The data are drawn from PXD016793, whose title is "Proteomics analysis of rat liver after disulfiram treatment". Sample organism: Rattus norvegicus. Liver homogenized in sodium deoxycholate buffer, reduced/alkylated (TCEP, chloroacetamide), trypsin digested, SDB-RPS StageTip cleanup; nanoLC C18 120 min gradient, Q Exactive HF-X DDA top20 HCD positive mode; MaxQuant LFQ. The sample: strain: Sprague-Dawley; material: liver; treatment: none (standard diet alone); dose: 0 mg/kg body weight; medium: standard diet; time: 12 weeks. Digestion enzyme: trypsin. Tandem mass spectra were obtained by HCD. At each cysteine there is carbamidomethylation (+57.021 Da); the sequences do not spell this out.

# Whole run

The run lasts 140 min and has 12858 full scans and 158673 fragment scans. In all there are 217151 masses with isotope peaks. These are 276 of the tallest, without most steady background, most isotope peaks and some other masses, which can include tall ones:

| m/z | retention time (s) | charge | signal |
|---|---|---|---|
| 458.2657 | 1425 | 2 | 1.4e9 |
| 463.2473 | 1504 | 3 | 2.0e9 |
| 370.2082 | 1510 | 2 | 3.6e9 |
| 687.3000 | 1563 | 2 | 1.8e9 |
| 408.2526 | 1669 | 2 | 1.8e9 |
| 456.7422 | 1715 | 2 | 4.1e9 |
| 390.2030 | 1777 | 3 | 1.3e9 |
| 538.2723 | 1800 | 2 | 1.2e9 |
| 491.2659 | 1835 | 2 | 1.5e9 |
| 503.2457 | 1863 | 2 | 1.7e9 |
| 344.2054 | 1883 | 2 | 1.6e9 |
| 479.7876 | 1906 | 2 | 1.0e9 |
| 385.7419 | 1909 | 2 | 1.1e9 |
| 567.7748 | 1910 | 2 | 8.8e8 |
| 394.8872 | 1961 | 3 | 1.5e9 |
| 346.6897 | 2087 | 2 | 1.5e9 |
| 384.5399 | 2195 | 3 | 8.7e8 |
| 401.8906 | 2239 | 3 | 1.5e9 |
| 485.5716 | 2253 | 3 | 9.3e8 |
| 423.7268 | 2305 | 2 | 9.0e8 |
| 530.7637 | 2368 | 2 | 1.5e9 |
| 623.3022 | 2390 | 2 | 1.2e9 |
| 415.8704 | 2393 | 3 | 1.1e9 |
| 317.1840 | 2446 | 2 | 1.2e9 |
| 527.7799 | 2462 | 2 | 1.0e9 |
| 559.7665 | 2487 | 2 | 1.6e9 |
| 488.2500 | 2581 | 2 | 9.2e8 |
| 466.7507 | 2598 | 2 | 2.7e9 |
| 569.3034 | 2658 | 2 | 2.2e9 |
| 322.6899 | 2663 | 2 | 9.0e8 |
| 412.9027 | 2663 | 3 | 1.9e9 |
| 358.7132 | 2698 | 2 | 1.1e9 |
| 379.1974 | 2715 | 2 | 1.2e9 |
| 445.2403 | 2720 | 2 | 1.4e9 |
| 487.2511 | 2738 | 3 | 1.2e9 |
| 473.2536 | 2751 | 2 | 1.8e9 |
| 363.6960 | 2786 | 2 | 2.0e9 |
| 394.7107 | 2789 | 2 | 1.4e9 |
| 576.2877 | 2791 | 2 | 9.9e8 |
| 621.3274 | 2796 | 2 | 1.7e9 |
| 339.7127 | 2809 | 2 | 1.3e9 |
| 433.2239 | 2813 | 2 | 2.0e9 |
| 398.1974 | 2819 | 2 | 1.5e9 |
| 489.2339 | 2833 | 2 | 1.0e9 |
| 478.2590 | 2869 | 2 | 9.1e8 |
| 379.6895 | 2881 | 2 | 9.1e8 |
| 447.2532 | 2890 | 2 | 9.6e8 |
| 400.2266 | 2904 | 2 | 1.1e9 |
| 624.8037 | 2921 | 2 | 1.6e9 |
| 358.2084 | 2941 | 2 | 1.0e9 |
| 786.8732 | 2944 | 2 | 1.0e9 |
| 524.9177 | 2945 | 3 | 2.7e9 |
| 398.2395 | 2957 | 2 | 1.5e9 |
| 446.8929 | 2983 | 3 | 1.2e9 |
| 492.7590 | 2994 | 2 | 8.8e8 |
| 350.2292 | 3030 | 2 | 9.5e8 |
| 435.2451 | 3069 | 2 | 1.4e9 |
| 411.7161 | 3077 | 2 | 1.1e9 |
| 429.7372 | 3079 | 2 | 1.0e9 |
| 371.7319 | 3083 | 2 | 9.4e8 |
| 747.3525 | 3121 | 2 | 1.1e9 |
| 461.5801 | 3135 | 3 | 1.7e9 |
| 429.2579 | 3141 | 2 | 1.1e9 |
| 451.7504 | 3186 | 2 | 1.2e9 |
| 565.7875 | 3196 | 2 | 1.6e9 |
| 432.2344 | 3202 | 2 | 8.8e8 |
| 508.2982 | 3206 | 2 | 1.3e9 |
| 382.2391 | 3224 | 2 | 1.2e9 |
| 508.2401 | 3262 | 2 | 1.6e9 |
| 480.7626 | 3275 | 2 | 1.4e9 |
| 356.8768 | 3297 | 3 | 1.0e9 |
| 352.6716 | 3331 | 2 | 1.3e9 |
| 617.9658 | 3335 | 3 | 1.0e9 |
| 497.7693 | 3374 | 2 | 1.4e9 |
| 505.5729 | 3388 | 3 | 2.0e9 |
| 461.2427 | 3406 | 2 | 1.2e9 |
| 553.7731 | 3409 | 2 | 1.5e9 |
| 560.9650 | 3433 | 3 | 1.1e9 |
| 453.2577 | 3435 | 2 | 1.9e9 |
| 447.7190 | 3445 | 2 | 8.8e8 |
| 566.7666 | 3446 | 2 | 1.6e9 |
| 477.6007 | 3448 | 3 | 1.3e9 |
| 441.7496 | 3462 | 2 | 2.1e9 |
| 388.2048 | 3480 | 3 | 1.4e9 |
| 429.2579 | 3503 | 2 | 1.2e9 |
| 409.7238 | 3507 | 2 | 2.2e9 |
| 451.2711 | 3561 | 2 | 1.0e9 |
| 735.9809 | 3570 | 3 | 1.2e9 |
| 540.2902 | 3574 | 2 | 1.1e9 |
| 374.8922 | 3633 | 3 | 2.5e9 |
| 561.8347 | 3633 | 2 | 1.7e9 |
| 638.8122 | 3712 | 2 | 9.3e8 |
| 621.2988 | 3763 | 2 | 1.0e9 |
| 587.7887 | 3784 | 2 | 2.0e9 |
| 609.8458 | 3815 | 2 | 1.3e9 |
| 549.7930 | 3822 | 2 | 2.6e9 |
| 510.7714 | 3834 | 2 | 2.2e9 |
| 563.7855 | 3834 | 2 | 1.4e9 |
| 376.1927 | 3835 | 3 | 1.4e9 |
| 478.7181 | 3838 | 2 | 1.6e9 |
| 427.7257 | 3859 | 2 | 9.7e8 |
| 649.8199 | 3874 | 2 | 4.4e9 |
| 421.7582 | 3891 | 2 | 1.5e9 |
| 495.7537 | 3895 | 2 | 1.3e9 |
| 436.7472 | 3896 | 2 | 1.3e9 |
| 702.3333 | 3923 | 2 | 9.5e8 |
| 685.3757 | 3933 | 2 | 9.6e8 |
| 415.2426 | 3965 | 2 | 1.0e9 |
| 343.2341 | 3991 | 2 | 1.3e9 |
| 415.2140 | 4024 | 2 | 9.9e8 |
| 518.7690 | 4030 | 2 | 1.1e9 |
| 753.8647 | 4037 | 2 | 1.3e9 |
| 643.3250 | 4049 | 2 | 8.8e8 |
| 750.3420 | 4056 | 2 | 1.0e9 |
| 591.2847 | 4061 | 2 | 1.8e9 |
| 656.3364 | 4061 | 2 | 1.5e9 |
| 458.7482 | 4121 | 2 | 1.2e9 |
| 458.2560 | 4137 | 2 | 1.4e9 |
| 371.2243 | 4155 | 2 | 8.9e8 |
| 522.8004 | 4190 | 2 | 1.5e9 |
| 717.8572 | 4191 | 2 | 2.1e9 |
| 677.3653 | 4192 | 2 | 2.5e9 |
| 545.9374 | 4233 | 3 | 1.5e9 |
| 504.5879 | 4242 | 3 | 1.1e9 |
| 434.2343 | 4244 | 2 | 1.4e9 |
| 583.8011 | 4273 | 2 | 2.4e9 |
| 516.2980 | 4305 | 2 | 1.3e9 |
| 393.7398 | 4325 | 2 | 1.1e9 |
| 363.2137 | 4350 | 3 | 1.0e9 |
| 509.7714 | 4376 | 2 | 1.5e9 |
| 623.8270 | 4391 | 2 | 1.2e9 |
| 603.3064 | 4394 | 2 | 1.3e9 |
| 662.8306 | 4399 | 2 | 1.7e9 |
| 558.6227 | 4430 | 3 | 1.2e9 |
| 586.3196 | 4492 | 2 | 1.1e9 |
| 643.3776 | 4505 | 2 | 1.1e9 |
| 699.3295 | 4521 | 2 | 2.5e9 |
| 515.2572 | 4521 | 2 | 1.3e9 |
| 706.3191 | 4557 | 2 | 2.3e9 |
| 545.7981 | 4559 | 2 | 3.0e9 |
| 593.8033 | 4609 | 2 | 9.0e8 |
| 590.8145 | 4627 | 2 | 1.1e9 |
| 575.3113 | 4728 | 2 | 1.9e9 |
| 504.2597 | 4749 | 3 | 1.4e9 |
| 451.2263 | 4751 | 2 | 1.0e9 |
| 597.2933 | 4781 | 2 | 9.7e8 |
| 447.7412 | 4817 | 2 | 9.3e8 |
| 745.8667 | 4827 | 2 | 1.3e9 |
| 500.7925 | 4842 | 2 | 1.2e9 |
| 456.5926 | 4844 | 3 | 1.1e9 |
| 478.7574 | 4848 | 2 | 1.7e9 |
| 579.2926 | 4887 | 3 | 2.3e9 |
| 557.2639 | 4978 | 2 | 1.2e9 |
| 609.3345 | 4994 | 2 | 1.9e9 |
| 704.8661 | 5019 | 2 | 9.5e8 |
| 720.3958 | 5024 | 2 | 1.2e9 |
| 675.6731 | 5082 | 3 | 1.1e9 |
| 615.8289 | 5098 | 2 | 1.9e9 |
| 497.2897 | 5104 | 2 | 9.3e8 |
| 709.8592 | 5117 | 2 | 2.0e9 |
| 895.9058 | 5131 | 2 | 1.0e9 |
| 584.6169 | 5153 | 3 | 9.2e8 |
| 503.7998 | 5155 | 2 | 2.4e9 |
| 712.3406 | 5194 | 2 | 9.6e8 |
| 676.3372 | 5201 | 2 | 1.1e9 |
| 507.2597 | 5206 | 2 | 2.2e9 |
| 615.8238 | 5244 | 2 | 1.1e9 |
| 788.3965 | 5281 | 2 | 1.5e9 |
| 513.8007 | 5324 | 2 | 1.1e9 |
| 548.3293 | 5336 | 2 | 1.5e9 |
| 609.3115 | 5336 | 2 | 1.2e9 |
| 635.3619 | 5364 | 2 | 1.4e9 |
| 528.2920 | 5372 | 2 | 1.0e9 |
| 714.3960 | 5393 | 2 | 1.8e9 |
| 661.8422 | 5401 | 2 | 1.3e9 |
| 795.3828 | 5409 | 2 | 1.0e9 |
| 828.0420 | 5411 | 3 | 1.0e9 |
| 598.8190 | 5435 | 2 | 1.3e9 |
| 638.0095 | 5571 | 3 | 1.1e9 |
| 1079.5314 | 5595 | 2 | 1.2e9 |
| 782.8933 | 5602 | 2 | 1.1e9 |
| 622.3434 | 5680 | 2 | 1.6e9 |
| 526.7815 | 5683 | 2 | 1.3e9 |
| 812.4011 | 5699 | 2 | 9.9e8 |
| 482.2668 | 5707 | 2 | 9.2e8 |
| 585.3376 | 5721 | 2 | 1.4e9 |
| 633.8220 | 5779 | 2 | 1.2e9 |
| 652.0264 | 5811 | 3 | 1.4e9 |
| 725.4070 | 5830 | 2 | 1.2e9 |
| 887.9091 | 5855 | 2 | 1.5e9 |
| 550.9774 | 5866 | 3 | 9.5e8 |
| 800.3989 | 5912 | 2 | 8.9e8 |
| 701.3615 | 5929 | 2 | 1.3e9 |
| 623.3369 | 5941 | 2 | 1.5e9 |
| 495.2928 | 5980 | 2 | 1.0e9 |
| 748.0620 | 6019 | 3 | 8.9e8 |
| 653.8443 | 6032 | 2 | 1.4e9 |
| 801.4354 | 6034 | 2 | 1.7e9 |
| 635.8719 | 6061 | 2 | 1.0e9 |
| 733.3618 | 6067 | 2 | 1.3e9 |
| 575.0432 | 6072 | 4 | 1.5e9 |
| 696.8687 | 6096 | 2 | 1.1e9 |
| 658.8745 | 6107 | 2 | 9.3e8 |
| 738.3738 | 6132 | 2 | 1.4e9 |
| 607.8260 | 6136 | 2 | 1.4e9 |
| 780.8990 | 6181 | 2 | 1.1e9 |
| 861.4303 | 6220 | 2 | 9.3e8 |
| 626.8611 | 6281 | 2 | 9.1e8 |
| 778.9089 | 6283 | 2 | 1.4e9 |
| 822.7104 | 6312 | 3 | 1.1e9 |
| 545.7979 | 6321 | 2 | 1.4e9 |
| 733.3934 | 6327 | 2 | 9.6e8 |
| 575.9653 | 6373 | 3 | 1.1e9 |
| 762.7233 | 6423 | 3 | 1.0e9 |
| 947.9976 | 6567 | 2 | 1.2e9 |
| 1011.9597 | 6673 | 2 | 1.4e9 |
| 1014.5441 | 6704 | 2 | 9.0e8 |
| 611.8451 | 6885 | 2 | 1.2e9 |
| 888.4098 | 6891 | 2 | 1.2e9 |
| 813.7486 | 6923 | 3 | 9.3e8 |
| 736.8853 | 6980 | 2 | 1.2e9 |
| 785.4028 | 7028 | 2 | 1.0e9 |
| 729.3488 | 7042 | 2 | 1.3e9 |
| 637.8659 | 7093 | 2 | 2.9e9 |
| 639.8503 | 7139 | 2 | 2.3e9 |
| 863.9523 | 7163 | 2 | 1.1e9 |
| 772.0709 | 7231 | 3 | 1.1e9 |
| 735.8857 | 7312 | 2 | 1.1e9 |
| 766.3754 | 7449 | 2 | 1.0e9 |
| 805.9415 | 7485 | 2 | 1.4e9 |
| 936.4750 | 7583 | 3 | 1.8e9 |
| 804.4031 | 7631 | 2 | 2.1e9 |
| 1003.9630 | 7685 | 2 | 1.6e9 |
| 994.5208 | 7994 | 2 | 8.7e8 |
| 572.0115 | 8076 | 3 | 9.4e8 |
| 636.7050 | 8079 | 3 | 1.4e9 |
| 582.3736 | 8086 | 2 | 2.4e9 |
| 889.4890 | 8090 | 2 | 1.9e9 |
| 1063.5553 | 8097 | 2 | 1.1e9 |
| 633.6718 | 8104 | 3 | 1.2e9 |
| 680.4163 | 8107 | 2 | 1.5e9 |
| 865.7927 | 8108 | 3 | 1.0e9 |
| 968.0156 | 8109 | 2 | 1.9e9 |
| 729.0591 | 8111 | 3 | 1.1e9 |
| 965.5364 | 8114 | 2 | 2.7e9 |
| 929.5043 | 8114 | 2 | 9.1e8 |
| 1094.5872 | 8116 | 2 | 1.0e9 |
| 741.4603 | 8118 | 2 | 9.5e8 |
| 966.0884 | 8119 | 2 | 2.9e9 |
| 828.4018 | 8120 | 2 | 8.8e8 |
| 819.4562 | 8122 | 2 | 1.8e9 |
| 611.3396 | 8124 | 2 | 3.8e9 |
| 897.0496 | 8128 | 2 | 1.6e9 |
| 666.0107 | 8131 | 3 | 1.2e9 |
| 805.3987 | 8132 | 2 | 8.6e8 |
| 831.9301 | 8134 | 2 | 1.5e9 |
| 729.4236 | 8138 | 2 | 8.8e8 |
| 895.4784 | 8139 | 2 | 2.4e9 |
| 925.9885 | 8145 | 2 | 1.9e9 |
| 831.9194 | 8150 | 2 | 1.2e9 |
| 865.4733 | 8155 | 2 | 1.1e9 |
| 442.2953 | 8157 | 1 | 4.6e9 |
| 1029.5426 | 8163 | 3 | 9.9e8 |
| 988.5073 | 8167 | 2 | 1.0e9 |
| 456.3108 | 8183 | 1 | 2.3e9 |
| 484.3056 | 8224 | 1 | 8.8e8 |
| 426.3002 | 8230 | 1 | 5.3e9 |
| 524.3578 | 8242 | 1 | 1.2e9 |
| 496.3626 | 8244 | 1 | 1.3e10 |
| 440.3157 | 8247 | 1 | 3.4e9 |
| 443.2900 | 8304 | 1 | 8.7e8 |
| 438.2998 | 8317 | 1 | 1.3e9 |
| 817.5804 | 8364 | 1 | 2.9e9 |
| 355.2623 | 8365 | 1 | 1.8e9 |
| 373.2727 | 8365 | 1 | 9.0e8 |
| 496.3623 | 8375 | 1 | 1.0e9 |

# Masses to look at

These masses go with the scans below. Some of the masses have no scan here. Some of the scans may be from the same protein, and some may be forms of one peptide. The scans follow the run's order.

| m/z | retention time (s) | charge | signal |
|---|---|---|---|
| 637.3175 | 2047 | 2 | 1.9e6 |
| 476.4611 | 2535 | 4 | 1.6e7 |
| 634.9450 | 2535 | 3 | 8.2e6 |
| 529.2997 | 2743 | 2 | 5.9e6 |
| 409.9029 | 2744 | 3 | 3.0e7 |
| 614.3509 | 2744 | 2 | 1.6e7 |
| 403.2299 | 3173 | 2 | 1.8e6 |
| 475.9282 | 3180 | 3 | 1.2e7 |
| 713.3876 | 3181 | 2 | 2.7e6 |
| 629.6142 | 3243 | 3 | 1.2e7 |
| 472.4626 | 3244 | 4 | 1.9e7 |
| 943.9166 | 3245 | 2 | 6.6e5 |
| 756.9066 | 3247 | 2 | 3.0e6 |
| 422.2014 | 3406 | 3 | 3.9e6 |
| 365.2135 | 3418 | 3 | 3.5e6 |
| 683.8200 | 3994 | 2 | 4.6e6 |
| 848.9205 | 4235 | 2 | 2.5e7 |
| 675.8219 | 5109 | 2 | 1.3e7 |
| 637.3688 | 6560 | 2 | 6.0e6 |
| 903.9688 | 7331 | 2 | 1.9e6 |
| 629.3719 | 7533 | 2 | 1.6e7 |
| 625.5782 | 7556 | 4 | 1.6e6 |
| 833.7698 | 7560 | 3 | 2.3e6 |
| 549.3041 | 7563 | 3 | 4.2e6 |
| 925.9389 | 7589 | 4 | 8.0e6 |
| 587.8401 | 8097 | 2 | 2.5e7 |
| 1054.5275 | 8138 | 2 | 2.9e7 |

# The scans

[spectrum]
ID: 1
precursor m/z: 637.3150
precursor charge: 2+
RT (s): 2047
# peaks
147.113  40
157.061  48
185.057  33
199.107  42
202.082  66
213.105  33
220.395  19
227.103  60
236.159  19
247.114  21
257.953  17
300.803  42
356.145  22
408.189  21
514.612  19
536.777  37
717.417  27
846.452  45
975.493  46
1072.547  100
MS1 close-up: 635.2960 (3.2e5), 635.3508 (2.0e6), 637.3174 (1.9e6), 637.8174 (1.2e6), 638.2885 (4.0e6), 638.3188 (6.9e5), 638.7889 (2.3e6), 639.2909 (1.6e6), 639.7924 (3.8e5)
Match: SNPEEEAELKK
Assignment confidence: 99%
Identified fragments: {"147.11": "y1", "717.42": "y6", "846.45": "y7", "975.49": "y8", "1072.55": "y9", "536.78": "y9²⁺", "202.08": "b2", "185.06": "b2-NH3", "199.11": "int. PE-CO", "227.10": "int. PE", "356.15": "int. PEE"}

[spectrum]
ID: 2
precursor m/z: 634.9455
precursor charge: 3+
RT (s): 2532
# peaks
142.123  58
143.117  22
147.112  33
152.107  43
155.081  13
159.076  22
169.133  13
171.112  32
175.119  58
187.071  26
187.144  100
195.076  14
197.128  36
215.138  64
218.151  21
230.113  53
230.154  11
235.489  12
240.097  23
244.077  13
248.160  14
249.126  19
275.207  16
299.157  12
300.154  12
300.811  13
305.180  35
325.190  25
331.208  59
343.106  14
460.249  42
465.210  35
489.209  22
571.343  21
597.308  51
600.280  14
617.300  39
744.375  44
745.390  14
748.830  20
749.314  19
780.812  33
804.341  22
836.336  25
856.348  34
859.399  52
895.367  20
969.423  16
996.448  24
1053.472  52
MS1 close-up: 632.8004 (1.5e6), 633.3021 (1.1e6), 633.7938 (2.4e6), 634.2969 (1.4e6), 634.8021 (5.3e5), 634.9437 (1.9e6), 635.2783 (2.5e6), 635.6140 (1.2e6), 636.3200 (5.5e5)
Match: LTQACM[+15.9949]EGHDFHEGVR
Assignment confidence: 99%
Identified fragments: {"175.12": "y1", "331.21": "y3", "460.25": "y4", "597.31": "y5", "299.16": "y5²⁺", "744.38": "y6", "859.40": "y7", "996.45": "y8", "1053.47": "y9", "780.81": "y13²⁺", "895.37": "y15²⁺", "215.14": "b2", "836.34": "y14-NH3²⁺", "197.13": "b2-H2O", "325.19": "b3-H2O", "856.35": "b15-NH3²⁺", "187.14": "a2", "159.08": "int. EG-CO", "187.07": "int. EG", "230.11": "int. TQ"}

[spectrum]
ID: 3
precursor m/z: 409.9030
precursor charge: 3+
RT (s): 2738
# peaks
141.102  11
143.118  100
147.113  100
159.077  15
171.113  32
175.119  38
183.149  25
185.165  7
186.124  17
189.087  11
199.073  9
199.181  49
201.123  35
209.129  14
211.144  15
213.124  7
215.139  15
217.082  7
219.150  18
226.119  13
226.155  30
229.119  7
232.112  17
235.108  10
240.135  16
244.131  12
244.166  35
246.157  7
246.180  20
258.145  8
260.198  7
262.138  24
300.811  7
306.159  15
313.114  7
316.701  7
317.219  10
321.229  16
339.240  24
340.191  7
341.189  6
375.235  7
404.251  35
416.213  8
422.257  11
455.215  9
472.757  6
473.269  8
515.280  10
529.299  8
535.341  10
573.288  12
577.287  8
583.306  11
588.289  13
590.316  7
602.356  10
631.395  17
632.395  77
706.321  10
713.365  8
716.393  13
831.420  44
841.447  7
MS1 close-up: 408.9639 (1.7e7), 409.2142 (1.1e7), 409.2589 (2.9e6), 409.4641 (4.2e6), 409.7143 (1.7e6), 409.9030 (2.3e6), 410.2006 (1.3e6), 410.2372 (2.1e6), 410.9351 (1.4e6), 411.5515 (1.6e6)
Match: AVLIDKDQTPK
Assignment confidence: 99%
Identified fragments: {"147.11": "y1", "244.17": "y2", "473.27": "y4", "716.39": "y6", "831.42": "y7", "416.21": "y7²⁺", "472.76": "y8²⁺", "529.30": "y9²⁺", "171.11": "b2", "143.12": "a2"}
Apparently also in the isolation window: KPLEDEKCVESAVK [z=4] - b2 226.16, y2 246.18, y3 317.22, b3 339.24, y4 404.25, b5 583.31

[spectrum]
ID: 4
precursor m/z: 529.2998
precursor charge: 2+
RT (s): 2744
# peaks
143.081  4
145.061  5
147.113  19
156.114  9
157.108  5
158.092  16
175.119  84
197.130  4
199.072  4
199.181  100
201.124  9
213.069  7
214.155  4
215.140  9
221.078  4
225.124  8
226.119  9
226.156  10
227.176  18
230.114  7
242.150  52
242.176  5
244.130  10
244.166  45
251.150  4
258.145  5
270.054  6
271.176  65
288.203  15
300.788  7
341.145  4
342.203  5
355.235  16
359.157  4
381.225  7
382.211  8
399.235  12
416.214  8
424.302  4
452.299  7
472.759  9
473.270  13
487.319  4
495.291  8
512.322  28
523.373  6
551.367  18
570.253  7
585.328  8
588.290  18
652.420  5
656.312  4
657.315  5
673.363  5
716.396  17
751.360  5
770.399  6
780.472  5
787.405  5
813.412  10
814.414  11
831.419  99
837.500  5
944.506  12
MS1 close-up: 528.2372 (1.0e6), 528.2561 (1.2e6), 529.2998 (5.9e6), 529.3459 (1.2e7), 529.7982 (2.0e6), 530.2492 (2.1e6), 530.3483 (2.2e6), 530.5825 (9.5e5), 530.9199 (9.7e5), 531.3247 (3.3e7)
Compared with scan 3, this peptide measures about 170.10 Da lighter. The two peak together, so the shorter may have broken off the longer in the ion source. The peaks in common include scan 3's y1, y2, y4, y6, y7, y7²⁺ and y8²⁺.
Match: LIDKDQTPK
Assignment confidence: 99%
Identified fragments: {"147.11": "y1", "244.17": "y2", "473.27": "y4", "716.40": "y6", "831.42": "y7", "416.21": "y7²⁺", "944.51": "y8", "472.76": "y8²⁺", "227.18": "b2", "342.20": "b3", "585.33": "b5", "226.16": "y2-H2O", "813.41": "y7-H2O", "199.18": "a2", "230.11": "int. QT", "244.13": "int. DK", "359.16": "int. DKD", "814.41": "y7-H2O isotope"}

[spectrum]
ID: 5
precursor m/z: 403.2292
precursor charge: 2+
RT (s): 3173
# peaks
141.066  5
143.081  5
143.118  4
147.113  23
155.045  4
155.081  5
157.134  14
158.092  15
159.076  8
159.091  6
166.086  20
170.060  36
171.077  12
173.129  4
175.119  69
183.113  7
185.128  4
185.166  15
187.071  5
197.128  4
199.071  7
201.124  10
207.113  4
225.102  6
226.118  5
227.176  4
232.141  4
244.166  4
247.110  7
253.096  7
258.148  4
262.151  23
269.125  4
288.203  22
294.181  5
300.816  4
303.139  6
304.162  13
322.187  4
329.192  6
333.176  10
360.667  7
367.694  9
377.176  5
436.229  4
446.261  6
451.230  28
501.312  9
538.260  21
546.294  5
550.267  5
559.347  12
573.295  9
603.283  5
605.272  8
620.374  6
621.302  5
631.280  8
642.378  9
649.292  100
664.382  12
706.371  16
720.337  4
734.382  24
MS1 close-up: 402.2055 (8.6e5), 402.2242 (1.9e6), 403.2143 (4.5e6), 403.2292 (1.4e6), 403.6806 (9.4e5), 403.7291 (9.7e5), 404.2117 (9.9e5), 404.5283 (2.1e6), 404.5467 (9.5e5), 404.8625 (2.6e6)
Match: VM[+15.9949]LIGEK
Assignment confidence: 90%
Identified fragments: {"147.11": "y1", "333.18": "y3", "446.26": "y4", "559.35": "y5", "706.37": "y6", "247.11": "b2", "258.15": "y2-H2O", "642.38": "y6-CH4SO", "183.11": "b2-CH4SO"}

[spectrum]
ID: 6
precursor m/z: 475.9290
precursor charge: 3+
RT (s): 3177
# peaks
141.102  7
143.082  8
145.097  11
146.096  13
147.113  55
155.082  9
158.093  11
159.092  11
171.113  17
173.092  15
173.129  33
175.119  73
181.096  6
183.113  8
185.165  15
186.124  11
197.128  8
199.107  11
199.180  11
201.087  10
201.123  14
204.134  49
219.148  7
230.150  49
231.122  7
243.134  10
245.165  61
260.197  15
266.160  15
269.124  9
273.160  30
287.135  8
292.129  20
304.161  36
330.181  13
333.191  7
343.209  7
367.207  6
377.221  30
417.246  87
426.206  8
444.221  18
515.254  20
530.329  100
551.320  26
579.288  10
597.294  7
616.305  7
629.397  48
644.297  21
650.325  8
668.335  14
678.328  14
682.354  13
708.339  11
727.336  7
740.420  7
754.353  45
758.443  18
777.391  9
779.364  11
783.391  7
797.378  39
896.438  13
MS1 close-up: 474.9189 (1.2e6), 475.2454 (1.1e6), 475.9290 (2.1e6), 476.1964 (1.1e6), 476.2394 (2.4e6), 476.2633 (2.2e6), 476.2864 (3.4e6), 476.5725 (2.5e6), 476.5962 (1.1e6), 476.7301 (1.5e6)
Match: KHTETAEVLLER
Assignment confidence: 99%
Identified fragments: {"175.12": "y1", "304.16": "y2", "417.25": "y3", "530.33": "y4", "629.40": "y5", "758.44": "y6", "266.16": "b2", "367.21": "b3", "597.29": "b5", "668.34": "b6", "797.38": "b7", "896.44": "b8", "158.09": "y1-NH3", "287.14": "y2-NH3", "740.42": "y6-H2O", "579.29": "b5-H2O", "650.33": "b6-H2O", "779.36": "b7-H2O"}

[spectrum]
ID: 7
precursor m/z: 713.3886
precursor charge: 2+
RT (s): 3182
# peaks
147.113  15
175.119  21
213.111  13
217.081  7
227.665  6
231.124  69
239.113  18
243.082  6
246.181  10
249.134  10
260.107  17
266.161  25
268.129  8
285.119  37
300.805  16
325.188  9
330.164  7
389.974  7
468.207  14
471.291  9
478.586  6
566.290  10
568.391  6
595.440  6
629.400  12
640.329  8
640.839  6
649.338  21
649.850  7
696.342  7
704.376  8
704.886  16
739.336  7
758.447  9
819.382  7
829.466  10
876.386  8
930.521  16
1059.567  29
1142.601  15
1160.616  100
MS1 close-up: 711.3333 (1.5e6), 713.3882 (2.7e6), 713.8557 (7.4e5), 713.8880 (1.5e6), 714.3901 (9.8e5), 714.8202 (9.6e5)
Same neutral mass as scan 6, at another charge and at about the same time. Recurring here: scan 6's b2, y1, y5 and y6.
Match: KHTETAEVLLER
Assignment confidence: 99%
Identified fragments: {"175.12": "y1", "629.40": "y5", "758.45": "y6", "829.47": "y7", "930.52": "y8", "1059.57": "y9", "1160.62": "y10", "649.34": "y11²⁺", "266.16": "b2", "1142.60": "y10-H2O", "640.33": "y11-H2O²⁺", "640.84": "y11-NH3²⁺", "249.13": "b2-NH3", "704.38": "parent-H2O²⁺", "704.89": "parent-NH3²⁺", "239.11": "int. HT"}

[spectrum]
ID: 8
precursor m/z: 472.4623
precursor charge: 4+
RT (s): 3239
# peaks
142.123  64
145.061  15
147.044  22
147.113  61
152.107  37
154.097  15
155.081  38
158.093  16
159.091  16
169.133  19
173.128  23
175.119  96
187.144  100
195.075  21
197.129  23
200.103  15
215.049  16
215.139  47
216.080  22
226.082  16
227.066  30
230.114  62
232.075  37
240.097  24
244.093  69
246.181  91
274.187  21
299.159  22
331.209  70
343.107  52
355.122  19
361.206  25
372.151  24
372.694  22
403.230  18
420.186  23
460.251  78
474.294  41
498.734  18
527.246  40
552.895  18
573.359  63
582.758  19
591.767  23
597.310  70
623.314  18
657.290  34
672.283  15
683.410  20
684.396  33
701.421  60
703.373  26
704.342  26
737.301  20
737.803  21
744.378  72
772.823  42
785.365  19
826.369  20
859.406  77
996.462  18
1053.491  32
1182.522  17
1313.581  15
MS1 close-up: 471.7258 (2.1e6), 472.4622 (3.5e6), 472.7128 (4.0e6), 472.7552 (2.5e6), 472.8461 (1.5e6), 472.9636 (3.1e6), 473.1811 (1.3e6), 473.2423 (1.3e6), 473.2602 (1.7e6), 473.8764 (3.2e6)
Compared with scan 2, this peptide measures about 15.99 Da lighter. Shared peaks include scan 2's y3, y4, y5, y5²⁺, y6, y7, y8 and y9. Moved by the same mass, divided by the ion's charge: scan 2's y13²⁺ to 772.82.
Match: LTQACMEGHDFHEGVR
Assignment confidence: 99%
Identified fragments: {"175.12": "y1", "274.19": "y2", "331.21": "y3", "460.25": "y4", "597.31": "y5", "299.16": "y5²⁺", "744.38": "y6", "372.69": "y6²⁺", "859.41": "y7", "996.46": "y8", "498.73": "y8²⁺", "1053.49": "y9", "527.25": "y9²⁺", "1182.52": "y10", "591.77": "y10²⁺", "1313.58": "y11", "657.29": "y11²⁺", "737.30": "y12²⁺", "772.82": "y13²⁺", "215.14": "b2", "158.09": "y1-NH3", "582.76": "y10-H2O²⁺", "197.13": "b2-H2O", "187.14": "a2", "200.10": "int. QA", "230.11": "int. TQ", "232.08": "int. AC", "737.80": "y12²⁺ isotope"}

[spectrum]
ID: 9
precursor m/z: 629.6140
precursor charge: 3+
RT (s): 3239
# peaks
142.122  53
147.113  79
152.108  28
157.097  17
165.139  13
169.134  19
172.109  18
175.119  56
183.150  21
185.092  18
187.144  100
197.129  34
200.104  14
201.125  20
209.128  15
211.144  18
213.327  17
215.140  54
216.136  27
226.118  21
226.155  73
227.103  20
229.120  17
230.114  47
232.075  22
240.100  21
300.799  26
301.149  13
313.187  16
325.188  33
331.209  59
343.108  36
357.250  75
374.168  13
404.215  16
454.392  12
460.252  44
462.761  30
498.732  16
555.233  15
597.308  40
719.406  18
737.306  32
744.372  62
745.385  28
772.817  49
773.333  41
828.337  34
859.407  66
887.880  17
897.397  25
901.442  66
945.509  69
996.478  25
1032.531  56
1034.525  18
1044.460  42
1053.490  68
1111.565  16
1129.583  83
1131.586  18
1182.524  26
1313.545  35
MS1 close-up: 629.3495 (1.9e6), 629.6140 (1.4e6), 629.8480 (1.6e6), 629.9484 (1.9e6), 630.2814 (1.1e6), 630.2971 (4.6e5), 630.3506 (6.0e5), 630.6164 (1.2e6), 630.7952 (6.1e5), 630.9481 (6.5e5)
The same neutral mass as scan 8, in a different charge state and at about the same time. Recurring here: scan 8's y6, y7, y8, y8²⁺, y9, y10, y12²⁺ and y13²⁺.
Match: LTQACMEGHDFHEGVR
Assignment confidence: 99%
Identified fragments: {"175.12": "y1", "331.21": "y3", "460.25": "y4", "597.31": "y5", "744.37": "y6", "859.41": "y7", "996.48": "y8", "498.73": "y8²⁺", "1053.49": "y9", "1182.52": "y10", "1313.55": "y11", "737.31": "y12²⁺", "772.82": "y13²⁺", "215.14": "b2", "828.34": "y14-NH3²⁺", "197.13": "b2-H2O", "325.19": "b3-H2O", "187.14": "a2", "301.15": "int. TQA"}
Apparently also in the isolation window: KPSPEFSQPLK [z=2] - y1 147.11, b2 226.16, b3 313.19, y3 357.25, y6 719.41, b8 901.44, y8 945.51, y9 1032.53, y10 1129.58

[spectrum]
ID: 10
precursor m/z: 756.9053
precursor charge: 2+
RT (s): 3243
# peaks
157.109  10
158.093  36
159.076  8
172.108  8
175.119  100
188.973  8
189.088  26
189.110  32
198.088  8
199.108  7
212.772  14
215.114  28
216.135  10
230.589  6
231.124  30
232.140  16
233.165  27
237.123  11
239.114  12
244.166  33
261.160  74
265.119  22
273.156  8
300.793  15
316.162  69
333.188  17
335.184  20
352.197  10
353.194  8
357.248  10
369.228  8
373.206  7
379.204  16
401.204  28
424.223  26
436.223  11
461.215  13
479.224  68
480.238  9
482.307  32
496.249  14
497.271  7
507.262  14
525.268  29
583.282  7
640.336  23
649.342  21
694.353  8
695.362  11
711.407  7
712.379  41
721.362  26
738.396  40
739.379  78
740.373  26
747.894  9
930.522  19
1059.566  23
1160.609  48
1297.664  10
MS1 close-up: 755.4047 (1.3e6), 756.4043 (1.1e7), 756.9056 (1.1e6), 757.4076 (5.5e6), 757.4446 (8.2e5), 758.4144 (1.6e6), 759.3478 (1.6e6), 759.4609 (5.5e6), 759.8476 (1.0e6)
Relative to scan 7, the neutral mass is about 87.03 Da heavier. The peaks in common include scan 7's y1, y8, y9, y10 and y11²⁺. Shifted by that mass: scan 7's b2 to 353.19 (b3 here).
Match: SKHTETAEVLLER
Assignment confidence: 85%
Alternatives: something else [15%]
Identified fragments: {"175.12": "y1", "930.52": "y8", "1059.57": "y9", "1160.61": "y10", "1297.66": "y11", "649.34": "y11²⁺", "216.14": "b2", "353.19": "b3", "583.28": "b5", "157.11": "y1-H2O", "158.09": "y1-NH3", "640.34": "y11-H2O²⁺", "199.11": "b2-NH3", "335.18": "b3-H2O", "436.22": "b4-H2O", "747.89": "parent-H2O²⁺", "401.20": "int. TAEV", "496.25": "int. KHTE"}

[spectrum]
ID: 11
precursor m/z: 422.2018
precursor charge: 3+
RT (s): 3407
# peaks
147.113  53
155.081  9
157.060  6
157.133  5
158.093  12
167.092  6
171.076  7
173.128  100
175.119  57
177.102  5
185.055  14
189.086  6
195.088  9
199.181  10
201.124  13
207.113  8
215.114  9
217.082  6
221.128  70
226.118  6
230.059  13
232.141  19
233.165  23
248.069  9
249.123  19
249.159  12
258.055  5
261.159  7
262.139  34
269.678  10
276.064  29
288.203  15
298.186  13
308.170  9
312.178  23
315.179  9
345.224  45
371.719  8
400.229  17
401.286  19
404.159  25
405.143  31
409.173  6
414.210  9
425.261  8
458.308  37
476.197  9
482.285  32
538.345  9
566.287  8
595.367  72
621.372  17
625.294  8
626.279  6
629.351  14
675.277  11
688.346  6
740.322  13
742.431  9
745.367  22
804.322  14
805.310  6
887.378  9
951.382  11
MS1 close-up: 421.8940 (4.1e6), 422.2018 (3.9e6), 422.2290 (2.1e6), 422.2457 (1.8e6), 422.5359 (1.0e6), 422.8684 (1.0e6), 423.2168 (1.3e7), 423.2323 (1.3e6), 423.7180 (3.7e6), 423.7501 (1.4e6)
Match: SIIFEEHM[+15.9949]DK
Assignment confidence: 99%
Identified fragments: {"147.11": "y1", "262.14": "y2", "409.17": "y3", "675.28": "y5", "804.32": "y6", "951.38": "y7", "476.20": "y7²⁺", "201.12": "b2", "740.32": "y6-CH4SO", "173.13": "a2"}
Apparently also in the isolation window: TFGHLLR [z=2] - y1 175.12, b2 249.12, y2 288.20, y3 401.29, y4 538.35, y5 595.37, y6 742.43

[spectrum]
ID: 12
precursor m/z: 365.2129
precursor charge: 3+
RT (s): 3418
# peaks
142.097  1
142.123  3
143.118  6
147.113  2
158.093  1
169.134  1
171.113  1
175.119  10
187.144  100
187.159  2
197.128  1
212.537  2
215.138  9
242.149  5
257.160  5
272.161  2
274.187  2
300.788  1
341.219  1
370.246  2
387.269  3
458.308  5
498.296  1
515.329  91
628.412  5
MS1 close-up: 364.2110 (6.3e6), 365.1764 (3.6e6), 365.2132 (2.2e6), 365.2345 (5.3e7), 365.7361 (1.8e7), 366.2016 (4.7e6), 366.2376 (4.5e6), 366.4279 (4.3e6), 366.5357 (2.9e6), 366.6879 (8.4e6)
Match: GRHEVGALVR
Assignment confidence: 95%
Identified fragments: {"175.12": "y1", "274.19": "y2", "387.27": "y3", "458.31": "y4", "515.33": "y5", "158.09": "y1-NH3", "257.16": "y2-NH3", "370.25": "y3-NH3", "242.15": "int. GAL", "341.22": "int. VGAL"}

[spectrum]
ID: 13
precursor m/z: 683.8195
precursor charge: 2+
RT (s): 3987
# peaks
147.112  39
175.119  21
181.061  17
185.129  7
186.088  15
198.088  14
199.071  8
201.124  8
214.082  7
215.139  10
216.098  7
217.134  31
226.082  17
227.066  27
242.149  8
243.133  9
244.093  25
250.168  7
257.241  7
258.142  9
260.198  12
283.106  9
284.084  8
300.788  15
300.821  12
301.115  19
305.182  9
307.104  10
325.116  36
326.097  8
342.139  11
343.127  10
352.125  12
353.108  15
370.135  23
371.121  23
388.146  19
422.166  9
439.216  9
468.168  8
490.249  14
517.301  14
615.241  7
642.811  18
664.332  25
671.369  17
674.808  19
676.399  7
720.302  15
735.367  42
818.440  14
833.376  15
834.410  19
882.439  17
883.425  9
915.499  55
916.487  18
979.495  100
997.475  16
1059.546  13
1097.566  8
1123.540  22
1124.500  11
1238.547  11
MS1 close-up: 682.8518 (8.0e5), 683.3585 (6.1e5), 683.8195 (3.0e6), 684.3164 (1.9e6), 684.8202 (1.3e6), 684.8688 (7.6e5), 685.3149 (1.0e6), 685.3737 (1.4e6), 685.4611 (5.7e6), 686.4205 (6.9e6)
Match: QDGSPFAM[+15.9949]EQIK
Assignment confidence: 99%
Identified fragments: {"147.11": "y1", "260.20": "y2", "517.30": "y4", "664.33": "y5", "735.37": "y6", "882.44": "y7", "979.50": "y8", "490.25": "y8²⁺", "1123.54": "y10", "244.09": "b2", "301.12": "b3", "388.15": "b4", "671.37": "y6-CH4SO", "818.44": "y7-CH4SO", "915.50": "y8-CH4SO", "1059.55": "y10-CH4SO", "226.08": "b2-H2O", "227.07": "b2-NH3", "283.11": "b3-H2O", "284.08": "b3-NH3", "370.14": "b4-H2O", "371.12": "b4-NH3", "468.17": "b5-NH3", "615.24": "b6-NH3", "216.10": "a2", "674.81": "parent-H2O²⁺", "242.15": "int. QI", "720.30": "int. PFAM[+15.9949]EQ"}

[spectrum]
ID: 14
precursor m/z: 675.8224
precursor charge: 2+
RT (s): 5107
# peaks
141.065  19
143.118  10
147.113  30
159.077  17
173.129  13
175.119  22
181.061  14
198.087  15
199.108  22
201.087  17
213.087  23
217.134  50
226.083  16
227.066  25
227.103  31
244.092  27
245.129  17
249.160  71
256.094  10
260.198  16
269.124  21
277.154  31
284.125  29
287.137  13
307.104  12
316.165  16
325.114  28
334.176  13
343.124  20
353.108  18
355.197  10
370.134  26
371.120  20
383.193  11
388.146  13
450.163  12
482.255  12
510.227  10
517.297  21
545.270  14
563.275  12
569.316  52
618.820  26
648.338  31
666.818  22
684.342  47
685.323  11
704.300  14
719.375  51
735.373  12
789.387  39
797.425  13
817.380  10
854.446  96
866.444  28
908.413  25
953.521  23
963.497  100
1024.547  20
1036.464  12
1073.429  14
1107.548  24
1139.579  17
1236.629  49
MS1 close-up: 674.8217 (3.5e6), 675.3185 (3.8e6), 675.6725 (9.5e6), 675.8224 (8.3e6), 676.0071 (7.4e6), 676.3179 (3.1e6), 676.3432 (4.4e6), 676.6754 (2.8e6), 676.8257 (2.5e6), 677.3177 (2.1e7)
Compared with scan 13, the neutral mass is about 15.99 Da lighter. Recurring here: scan 13's b2, b4, y1, y2 and y4. Moved by the same mass, divided by the ion's charge: scan 13's y5 to 648.34, y6 to 719.38, y7 to 866.44, y8 to 963.50, y8²⁺ to 482.26.
Match: QDGSPFAMEQIK
Assignment confidence: 99%
Identified fragments: {"147.11": "y1", "260.20": "y2", "517.30": "y4", "648.34": "y5", "719.38": "y6", "866.44": "y7", "963.50": "y8", "482.26": "y8²⁺", "1107.55": "y10", "244.09": "b2", "388.15": "b4", "545.27": "y10-H2O²⁺", "226.08": "b2-H2O", "227.07": "b2-NH3", "370.13": "b4-H2O", "371.12": "b4-NH3", "1073.43": "b10-H2O", "666.82": "parent-H2O²⁺", "316.17": "int. PFA"}
Apparently also in the isolation window: YLGTQPEPDAVGLDSGHIR [z=3] - y1 175.12, b2 277.15, b3 334.18, y5 569.32, y6 684.34, y7 797.43, y8 854.45, y9 953.52, y10 1024.55, y11 1139.58, y12 1236.63

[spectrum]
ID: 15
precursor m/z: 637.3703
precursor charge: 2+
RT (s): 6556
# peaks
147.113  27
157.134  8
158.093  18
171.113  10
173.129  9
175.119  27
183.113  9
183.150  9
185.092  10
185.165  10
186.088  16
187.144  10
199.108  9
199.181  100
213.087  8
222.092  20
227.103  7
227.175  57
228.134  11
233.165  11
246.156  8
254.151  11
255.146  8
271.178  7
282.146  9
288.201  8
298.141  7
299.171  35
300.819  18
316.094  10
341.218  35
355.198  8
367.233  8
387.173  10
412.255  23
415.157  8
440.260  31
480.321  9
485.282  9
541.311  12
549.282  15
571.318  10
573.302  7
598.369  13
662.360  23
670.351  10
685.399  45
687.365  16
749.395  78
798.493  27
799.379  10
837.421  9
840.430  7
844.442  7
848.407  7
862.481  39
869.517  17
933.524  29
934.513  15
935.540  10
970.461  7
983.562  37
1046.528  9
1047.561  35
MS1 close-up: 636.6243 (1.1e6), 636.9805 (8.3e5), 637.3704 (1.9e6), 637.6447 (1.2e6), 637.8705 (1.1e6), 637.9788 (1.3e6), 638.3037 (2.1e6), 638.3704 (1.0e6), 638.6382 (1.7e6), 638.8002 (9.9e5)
Match: LLNALSLNM[+15.9949]IR
Assignment confidence: 99%
Identified fragments: {"175.12": "y1", "288.20": "y2", "549.28": "y4", "662.36": "y5", "749.40": "y6", "862.48": "y7", "933.52": "y8", "1047.56": "y9", "227.18": "b2", "341.22": "b3", "412.26": "b4", "158.09": "y1-NH3", "271.18": "y2-NH3", "485.28": "y4-CH4SO", "598.37": "y5-CH4SO", "685.40": "y6-CH4SO", "869.52": "y8-CH4SO", "983.56": "y9-CH4SO", "199.18": "a2", "186.09": "int. NA", "228.13": "int. LN", "299.17": "int. LNA"}

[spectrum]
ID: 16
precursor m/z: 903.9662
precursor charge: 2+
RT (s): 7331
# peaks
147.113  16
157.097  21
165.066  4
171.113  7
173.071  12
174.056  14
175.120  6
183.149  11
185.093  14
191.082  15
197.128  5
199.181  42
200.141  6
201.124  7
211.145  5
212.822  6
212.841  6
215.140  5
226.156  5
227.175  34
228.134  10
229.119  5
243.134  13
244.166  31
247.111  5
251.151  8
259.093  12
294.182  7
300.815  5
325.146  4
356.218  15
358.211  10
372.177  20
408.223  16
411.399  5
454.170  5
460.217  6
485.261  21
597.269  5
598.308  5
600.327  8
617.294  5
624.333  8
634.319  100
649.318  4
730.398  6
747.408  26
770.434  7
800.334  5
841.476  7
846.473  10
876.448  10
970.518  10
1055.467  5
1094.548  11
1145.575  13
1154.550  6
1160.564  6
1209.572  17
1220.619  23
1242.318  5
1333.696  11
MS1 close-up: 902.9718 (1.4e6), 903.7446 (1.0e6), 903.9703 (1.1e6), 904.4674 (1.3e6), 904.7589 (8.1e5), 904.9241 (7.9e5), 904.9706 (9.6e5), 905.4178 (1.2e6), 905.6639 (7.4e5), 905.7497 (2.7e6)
Match: ILEEIDTM[+15.9949]VLPENFK
Assignment confidence: 99%
Identified fragments: {"147.11": "y1", "294.18": "y2", "408.22": "y3", "634.32": "y5", "747.41": "y6", "846.47": "y7", "1094.55": "y9", "1209.57": "y10", "227.18": "b2", "356.22": "b3", "485.26": "b4", "617.29": "y5-NH3", "199.18": "a2", "183.15": "int. LP-CO", "201.12": "int. ID-CO", "211.15": "int. LP", "215.14": "int. LE-CO", "229.12": "int. ID", "243.13": "int. LE", "247.11": "int. M[+15.9949]V", "259.09": "int. EE", "372.18": "int. LEE"}

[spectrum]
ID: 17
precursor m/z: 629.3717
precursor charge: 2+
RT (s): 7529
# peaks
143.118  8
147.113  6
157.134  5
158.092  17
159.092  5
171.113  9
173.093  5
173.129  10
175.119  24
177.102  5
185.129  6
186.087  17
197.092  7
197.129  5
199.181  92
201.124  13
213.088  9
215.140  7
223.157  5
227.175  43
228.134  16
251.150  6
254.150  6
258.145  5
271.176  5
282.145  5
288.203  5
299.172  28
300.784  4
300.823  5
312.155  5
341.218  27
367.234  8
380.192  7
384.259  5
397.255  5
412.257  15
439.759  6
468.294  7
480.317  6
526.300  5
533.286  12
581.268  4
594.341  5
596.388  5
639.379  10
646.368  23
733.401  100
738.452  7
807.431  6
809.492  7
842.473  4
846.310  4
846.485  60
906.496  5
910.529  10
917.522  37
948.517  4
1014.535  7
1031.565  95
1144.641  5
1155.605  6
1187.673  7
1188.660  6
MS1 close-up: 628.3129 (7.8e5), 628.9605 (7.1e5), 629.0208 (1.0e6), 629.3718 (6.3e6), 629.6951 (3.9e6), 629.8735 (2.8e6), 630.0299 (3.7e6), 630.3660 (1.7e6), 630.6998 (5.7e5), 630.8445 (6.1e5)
Relative to scan 15, the neutral mass is about 16.00 Da lighter. Shared peaks include that scan's b2, b3, b4, y1 and y2. Moved by the same mass: scan 15's y4 to 533.29, y5 to 646.37, y6 to 733.40, y7 to 846.49, y8 to 917.52.
Match: LLNALSLNMIR
Assignment confidence: 99%
Identified fragments: {"175.12": "y1", "288.20": "y2", "533.29": "y4", "646.37": "y5", "733.40": "y6", "846.49": "y7", "917.52": "y8", "1031.57": "y9", "1144.64": "y10", "227.18": "b2", "341.22": "b3", "412.26": "b4", "158.09": "y1-NH3", "271.18": "y2-NH3", "1014.54": "y9-NH3", "199.18": "a2", "384.26": "a4", "157.13": "int. AL-CO", "173.13": "int. LS-CO", "185.13": "int. AL", "186.09": "int. NA", "201.12": "int. LS", "228.13": "int. LN", "299.17": "int. LNA"}
Apparently also in the isolation window: LIDLHTNVATAVLEHIK [z=3] - y1 147.11, y3 397.26, y4 526.30, y5 639.38, y6 738.45, b7 807.43, y7 809.49, y8 910.53

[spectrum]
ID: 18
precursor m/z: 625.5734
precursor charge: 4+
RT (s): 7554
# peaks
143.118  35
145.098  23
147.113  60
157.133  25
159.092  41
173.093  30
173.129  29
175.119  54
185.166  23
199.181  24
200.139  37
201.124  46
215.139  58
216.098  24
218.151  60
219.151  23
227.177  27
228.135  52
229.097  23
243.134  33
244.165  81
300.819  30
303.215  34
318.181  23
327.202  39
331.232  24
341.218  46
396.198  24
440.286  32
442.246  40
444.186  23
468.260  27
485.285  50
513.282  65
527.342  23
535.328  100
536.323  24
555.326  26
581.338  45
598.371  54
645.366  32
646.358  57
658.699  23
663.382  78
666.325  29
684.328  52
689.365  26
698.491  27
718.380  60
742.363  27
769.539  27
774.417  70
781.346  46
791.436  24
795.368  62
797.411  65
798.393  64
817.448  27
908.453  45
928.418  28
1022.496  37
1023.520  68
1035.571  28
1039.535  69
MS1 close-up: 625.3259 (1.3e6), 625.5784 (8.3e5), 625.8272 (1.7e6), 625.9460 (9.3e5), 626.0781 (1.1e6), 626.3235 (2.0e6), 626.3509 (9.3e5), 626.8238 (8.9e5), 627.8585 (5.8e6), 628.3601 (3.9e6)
Match: TANHLEELN[+0.9840]KELSDIQQGFLAK
Assignment confidence: 75%
Alternatives: TANHLEELNKELSDIQQGFLAK at M+1 [10%]; something else [15%]
Identified fragments, taking the likeliest candidate: {"147.11": "y1", "218.15": "y2", "331.23": "y3", "535.33": "y5", "663.38": "y6", "791.44": "y7", "173.09": "b2", "666.33": "b6", "795.37": "b7", "908.45": "b8", "798.39": "b14²⁺", "200.14": "y2-H2O", "201.12": "y2-NH3", "646.36": "y6-NH3", "774.42": "y7-NH3", "145.10": "a2", "318.18": "int. GFL"}

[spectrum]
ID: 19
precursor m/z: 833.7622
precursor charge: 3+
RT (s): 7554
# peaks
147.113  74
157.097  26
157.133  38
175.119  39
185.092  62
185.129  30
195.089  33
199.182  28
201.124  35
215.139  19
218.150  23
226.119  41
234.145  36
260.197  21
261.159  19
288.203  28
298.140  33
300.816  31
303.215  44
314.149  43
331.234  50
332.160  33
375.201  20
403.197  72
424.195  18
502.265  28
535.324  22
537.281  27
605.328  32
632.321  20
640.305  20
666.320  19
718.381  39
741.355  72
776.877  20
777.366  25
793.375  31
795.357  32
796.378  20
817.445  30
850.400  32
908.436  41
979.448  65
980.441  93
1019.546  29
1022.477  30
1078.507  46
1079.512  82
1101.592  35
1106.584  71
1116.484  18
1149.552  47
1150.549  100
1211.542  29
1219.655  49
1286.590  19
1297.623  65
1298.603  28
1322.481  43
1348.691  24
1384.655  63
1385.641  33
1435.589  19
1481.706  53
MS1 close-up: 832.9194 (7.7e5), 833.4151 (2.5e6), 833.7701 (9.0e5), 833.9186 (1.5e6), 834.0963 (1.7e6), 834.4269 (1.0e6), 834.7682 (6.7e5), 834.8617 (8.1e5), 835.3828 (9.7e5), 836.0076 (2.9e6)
Match: TANHLEELN[+0.9840]KELSDIQQGFLAK
Assignment confidence: 55%
Alternatives: TANHLEELNKELSDIQQGFLAK at M+1 [30%]
Identified fragments, taking the likeliest candidate: {"147.11": "y1", "218.15": "y2", "331.23": "y3", "535.32": "y5", "1019.55": "y9", "1106.58": "y10", "1219.66": "y11", "1348.69": "y12", "424.20": "b4", "537.28": "b5", "666.32": "b6", "795.36": "b7", "908.44": "b8", "201.12": "y2-NH3", "777.37": "b7-H2O"}

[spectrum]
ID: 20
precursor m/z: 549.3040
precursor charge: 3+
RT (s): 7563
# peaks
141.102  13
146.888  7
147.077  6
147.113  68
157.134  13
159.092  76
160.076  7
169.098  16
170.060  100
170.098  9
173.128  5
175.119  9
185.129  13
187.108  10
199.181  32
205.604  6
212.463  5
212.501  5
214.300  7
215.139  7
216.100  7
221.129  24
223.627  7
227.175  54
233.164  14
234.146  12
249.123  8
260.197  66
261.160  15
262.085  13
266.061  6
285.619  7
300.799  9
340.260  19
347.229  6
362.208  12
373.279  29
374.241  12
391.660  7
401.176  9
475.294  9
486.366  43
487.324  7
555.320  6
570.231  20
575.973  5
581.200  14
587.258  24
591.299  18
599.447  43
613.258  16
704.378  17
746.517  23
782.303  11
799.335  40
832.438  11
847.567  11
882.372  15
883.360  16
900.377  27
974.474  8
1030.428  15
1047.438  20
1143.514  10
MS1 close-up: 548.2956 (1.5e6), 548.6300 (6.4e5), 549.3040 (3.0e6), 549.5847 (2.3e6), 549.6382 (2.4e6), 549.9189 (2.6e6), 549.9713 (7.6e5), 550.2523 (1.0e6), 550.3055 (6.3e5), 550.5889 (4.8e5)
Match: WERDPDTFLIIIK
Assignment confidence: 99%
Identified fragments: {"147.11": "y1", "260.20": "y2", "373.28": "y3", "486.37": "y4", "599.45": "y5", "746.52": "y6", "847.57": "y7", "587.26": "b4", "799.34": "b6", "900.38": "b7", "1047.44": "b8", "570.23": "b4-NH3", "285.62": "b4-NH3²⁺", "782.30": "b6-NH3", "391.66": "b6-NH3²⁺", "882.37": "b7-H2O", "883.36": "b7-NH3", "1030.43": "b8-NH3", "1143.51": "b9-NH3", "199.18": "int. LI-CO", "221.13": "int. TF-CO", "227.18": "int. LI", "233.16": "int. FL-CO", "249.12": "int. TF", "261.16": "int. FL", "340.26": "int. LII", "362.21": "int. TFL", "374.24": "int. FLI", "401.18": "int. ERD", "475.29": "int. TFLI", "487.32": "int. FLII", "159.09": "Imm-W"}
Apparently also in the isolation window: TCGFDFSGALEDISK [z=3] - y2 234.15, b2 262.09, y3 347.23, b5 581.20, y5 591.30, y6 704.38, y8 832.44

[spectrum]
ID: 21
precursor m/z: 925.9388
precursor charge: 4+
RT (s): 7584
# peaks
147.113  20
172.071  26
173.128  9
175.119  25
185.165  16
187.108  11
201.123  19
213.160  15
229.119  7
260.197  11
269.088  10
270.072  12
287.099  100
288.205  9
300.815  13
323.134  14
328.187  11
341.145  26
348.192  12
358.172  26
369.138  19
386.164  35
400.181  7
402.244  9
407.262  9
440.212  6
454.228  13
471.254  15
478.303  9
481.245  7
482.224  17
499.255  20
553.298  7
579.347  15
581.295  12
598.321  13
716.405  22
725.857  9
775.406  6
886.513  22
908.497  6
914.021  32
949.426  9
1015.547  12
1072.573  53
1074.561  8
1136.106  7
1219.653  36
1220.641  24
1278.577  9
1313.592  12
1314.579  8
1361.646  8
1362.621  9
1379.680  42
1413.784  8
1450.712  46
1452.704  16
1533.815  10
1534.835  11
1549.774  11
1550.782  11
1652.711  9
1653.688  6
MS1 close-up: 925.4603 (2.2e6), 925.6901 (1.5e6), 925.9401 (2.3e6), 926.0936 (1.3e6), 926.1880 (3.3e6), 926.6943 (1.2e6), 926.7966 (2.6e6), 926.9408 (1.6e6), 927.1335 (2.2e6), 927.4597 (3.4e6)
Match: no reliable match

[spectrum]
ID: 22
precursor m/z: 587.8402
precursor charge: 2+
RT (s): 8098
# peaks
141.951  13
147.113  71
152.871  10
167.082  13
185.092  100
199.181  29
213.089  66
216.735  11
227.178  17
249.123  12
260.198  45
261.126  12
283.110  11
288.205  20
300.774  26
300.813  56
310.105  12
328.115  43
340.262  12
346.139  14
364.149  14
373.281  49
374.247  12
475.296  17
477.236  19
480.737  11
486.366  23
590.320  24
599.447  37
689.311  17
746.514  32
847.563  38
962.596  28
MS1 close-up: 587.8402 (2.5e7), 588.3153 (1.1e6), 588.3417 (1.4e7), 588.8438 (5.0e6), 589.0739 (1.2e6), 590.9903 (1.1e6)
Relative to scan 20, the neutral mass is about 471.22 Da lighter. Recurring here: scan 20's y1, y2, y3, y4, y5, y6 and y7. Moved by the same mass: that scan's b6 to 328.12 (b3 here).
Match: DPDTFLIIIK
Assignment confidence: 99%
Identified fragments: {"147.11": "y1", "260.20": "y2", "373.28": "y3", "486.37": "y4", "599.45": "y5", "746.51": "y6", "847.56": "y7", "962.60": "y8", "213.09": "b2", "328.12": "b3", "689.31": "b6", "310.11": "b3-H2O", "185.09": "a2", "199.18": "int. LI-CO", "227.18": "int. LI", "249.12": "int. TF", "340.26": "int. LII", "346.14": "int. DTF-H2O", "364.15": "int. DTF", "374.25": "int. FLI", "475.30": "int. TFLI", "477.24": "int. DTFL"}

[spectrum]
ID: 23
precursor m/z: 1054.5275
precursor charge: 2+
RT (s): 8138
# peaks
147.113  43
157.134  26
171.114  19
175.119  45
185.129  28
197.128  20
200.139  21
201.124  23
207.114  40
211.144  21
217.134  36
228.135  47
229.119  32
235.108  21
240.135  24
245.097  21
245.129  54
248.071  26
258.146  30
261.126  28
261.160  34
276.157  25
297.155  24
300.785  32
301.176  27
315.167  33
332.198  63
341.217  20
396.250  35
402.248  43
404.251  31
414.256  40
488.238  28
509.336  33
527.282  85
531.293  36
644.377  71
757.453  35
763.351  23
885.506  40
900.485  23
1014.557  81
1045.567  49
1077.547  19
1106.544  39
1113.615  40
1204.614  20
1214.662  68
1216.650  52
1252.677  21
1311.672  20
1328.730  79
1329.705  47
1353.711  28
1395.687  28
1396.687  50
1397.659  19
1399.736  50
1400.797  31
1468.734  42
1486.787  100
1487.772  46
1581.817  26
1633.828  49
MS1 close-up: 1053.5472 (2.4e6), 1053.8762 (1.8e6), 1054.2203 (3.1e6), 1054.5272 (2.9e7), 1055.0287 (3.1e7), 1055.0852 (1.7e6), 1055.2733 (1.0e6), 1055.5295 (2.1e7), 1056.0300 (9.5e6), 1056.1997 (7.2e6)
Match: INSCFSANTVEQILENLR
Assignment confidence: 99%
Identified fragments: {"175.12": "y1", "402.25": "y3", "531.29": "y4", "644.38": "y5", "757.45": "y6", "885.51": "y7", "1014.56": "y8", "1113.62": "y9", "1214.66": "y10", "1328.73": "y11", "1399.74": "y12", "1486.79": "y13", "1633.83": "y14", "228.14": "b2", "315.17": "b3", "1311.67": "y11-NH3", "297.16": "b3-H2O", "200.14": "a2"}

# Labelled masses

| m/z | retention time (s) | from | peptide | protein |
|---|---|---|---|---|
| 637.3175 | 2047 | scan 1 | SNPEEEAELKK | Bag1 |
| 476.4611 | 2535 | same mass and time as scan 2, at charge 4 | LTQACM[+15.9949]EGHDFHEGVR | Hibch |
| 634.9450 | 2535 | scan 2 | LTQACM[+15.9949]EGHDFHEGVR | Hibch |
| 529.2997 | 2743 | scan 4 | LIDKDQTPK | Hibch |
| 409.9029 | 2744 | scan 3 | AVLIDKDQTPK | Hibch |
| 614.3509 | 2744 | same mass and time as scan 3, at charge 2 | AVLIDKDQTPK | Hibch |
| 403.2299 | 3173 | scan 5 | VM[+15.9949]LIGEK | Bag1 |
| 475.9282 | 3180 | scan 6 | KHTETAEVLLER | Hibch |
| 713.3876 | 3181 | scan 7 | KHTETAEVLLER | Hibch |
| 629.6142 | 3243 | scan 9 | LTQACMEGHDFHEGVR | Hibch |
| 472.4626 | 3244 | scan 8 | LTQACMEGHDFHEGVR | Hibch |
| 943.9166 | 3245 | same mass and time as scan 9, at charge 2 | LTQACMEGHDFHEGVR | Hibch |
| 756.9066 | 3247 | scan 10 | SKHTETAEVLLER | Hibch |
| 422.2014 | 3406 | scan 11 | SIIFEEHM[+15.9949]DK | Hibch |
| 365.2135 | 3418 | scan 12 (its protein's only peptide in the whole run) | GRHEVGALVR | Imp4 (rests on one peptide) |
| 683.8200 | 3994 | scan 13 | QDGSPFAM[+15.9949]EQIK | Hibch |
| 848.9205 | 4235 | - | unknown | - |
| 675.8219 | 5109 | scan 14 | QDGSPFAMEQIK | Hibch |
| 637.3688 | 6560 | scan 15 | LLNALSLNM[+15.9949]IR | Hibch |
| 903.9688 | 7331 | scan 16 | ILEEIDTM[+15.9949]VLPENFK | Bag1 |
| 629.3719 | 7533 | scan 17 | LLNALSLNMIR | Hibch |
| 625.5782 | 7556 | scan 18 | TANHLEELN[+0.9840]KELSDIQQGFLAK (uncertain) | Bag1 |
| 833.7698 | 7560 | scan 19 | TANHLEELN[+0.9840]KELSDIQQGFLAK (uncertain) | Bag1 |
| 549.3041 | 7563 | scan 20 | WERDPDTFLIIIK | Hibch |
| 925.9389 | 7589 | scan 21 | unknown | - |
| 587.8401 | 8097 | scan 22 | DPDTFLIIIK | Hibch |
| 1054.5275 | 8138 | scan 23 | INSCFSANTVEQILENLR | Hibch |

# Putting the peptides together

- Scans 1, 5, 16, 18 and 19: 4 peptides of BAG family molecular chaperone regulator 1 (Bag1, B0K019). These scans cover residues 228-245, 256-277 and 301-315 of its 358 residues.
- Scans 2, 3, 4, 6, 7, 8, 9, 10, 11, 13, 14, 15, 17, 20, 22 and 23: 11 peptides of 3-hydroxyisobutyryl-CoA hydrolase, mitochondrial (Hibch, Q5XIE6). These scans cover residues 29-41, 55-65, 74-86, 257-296 and 331-357 of its 385 residues.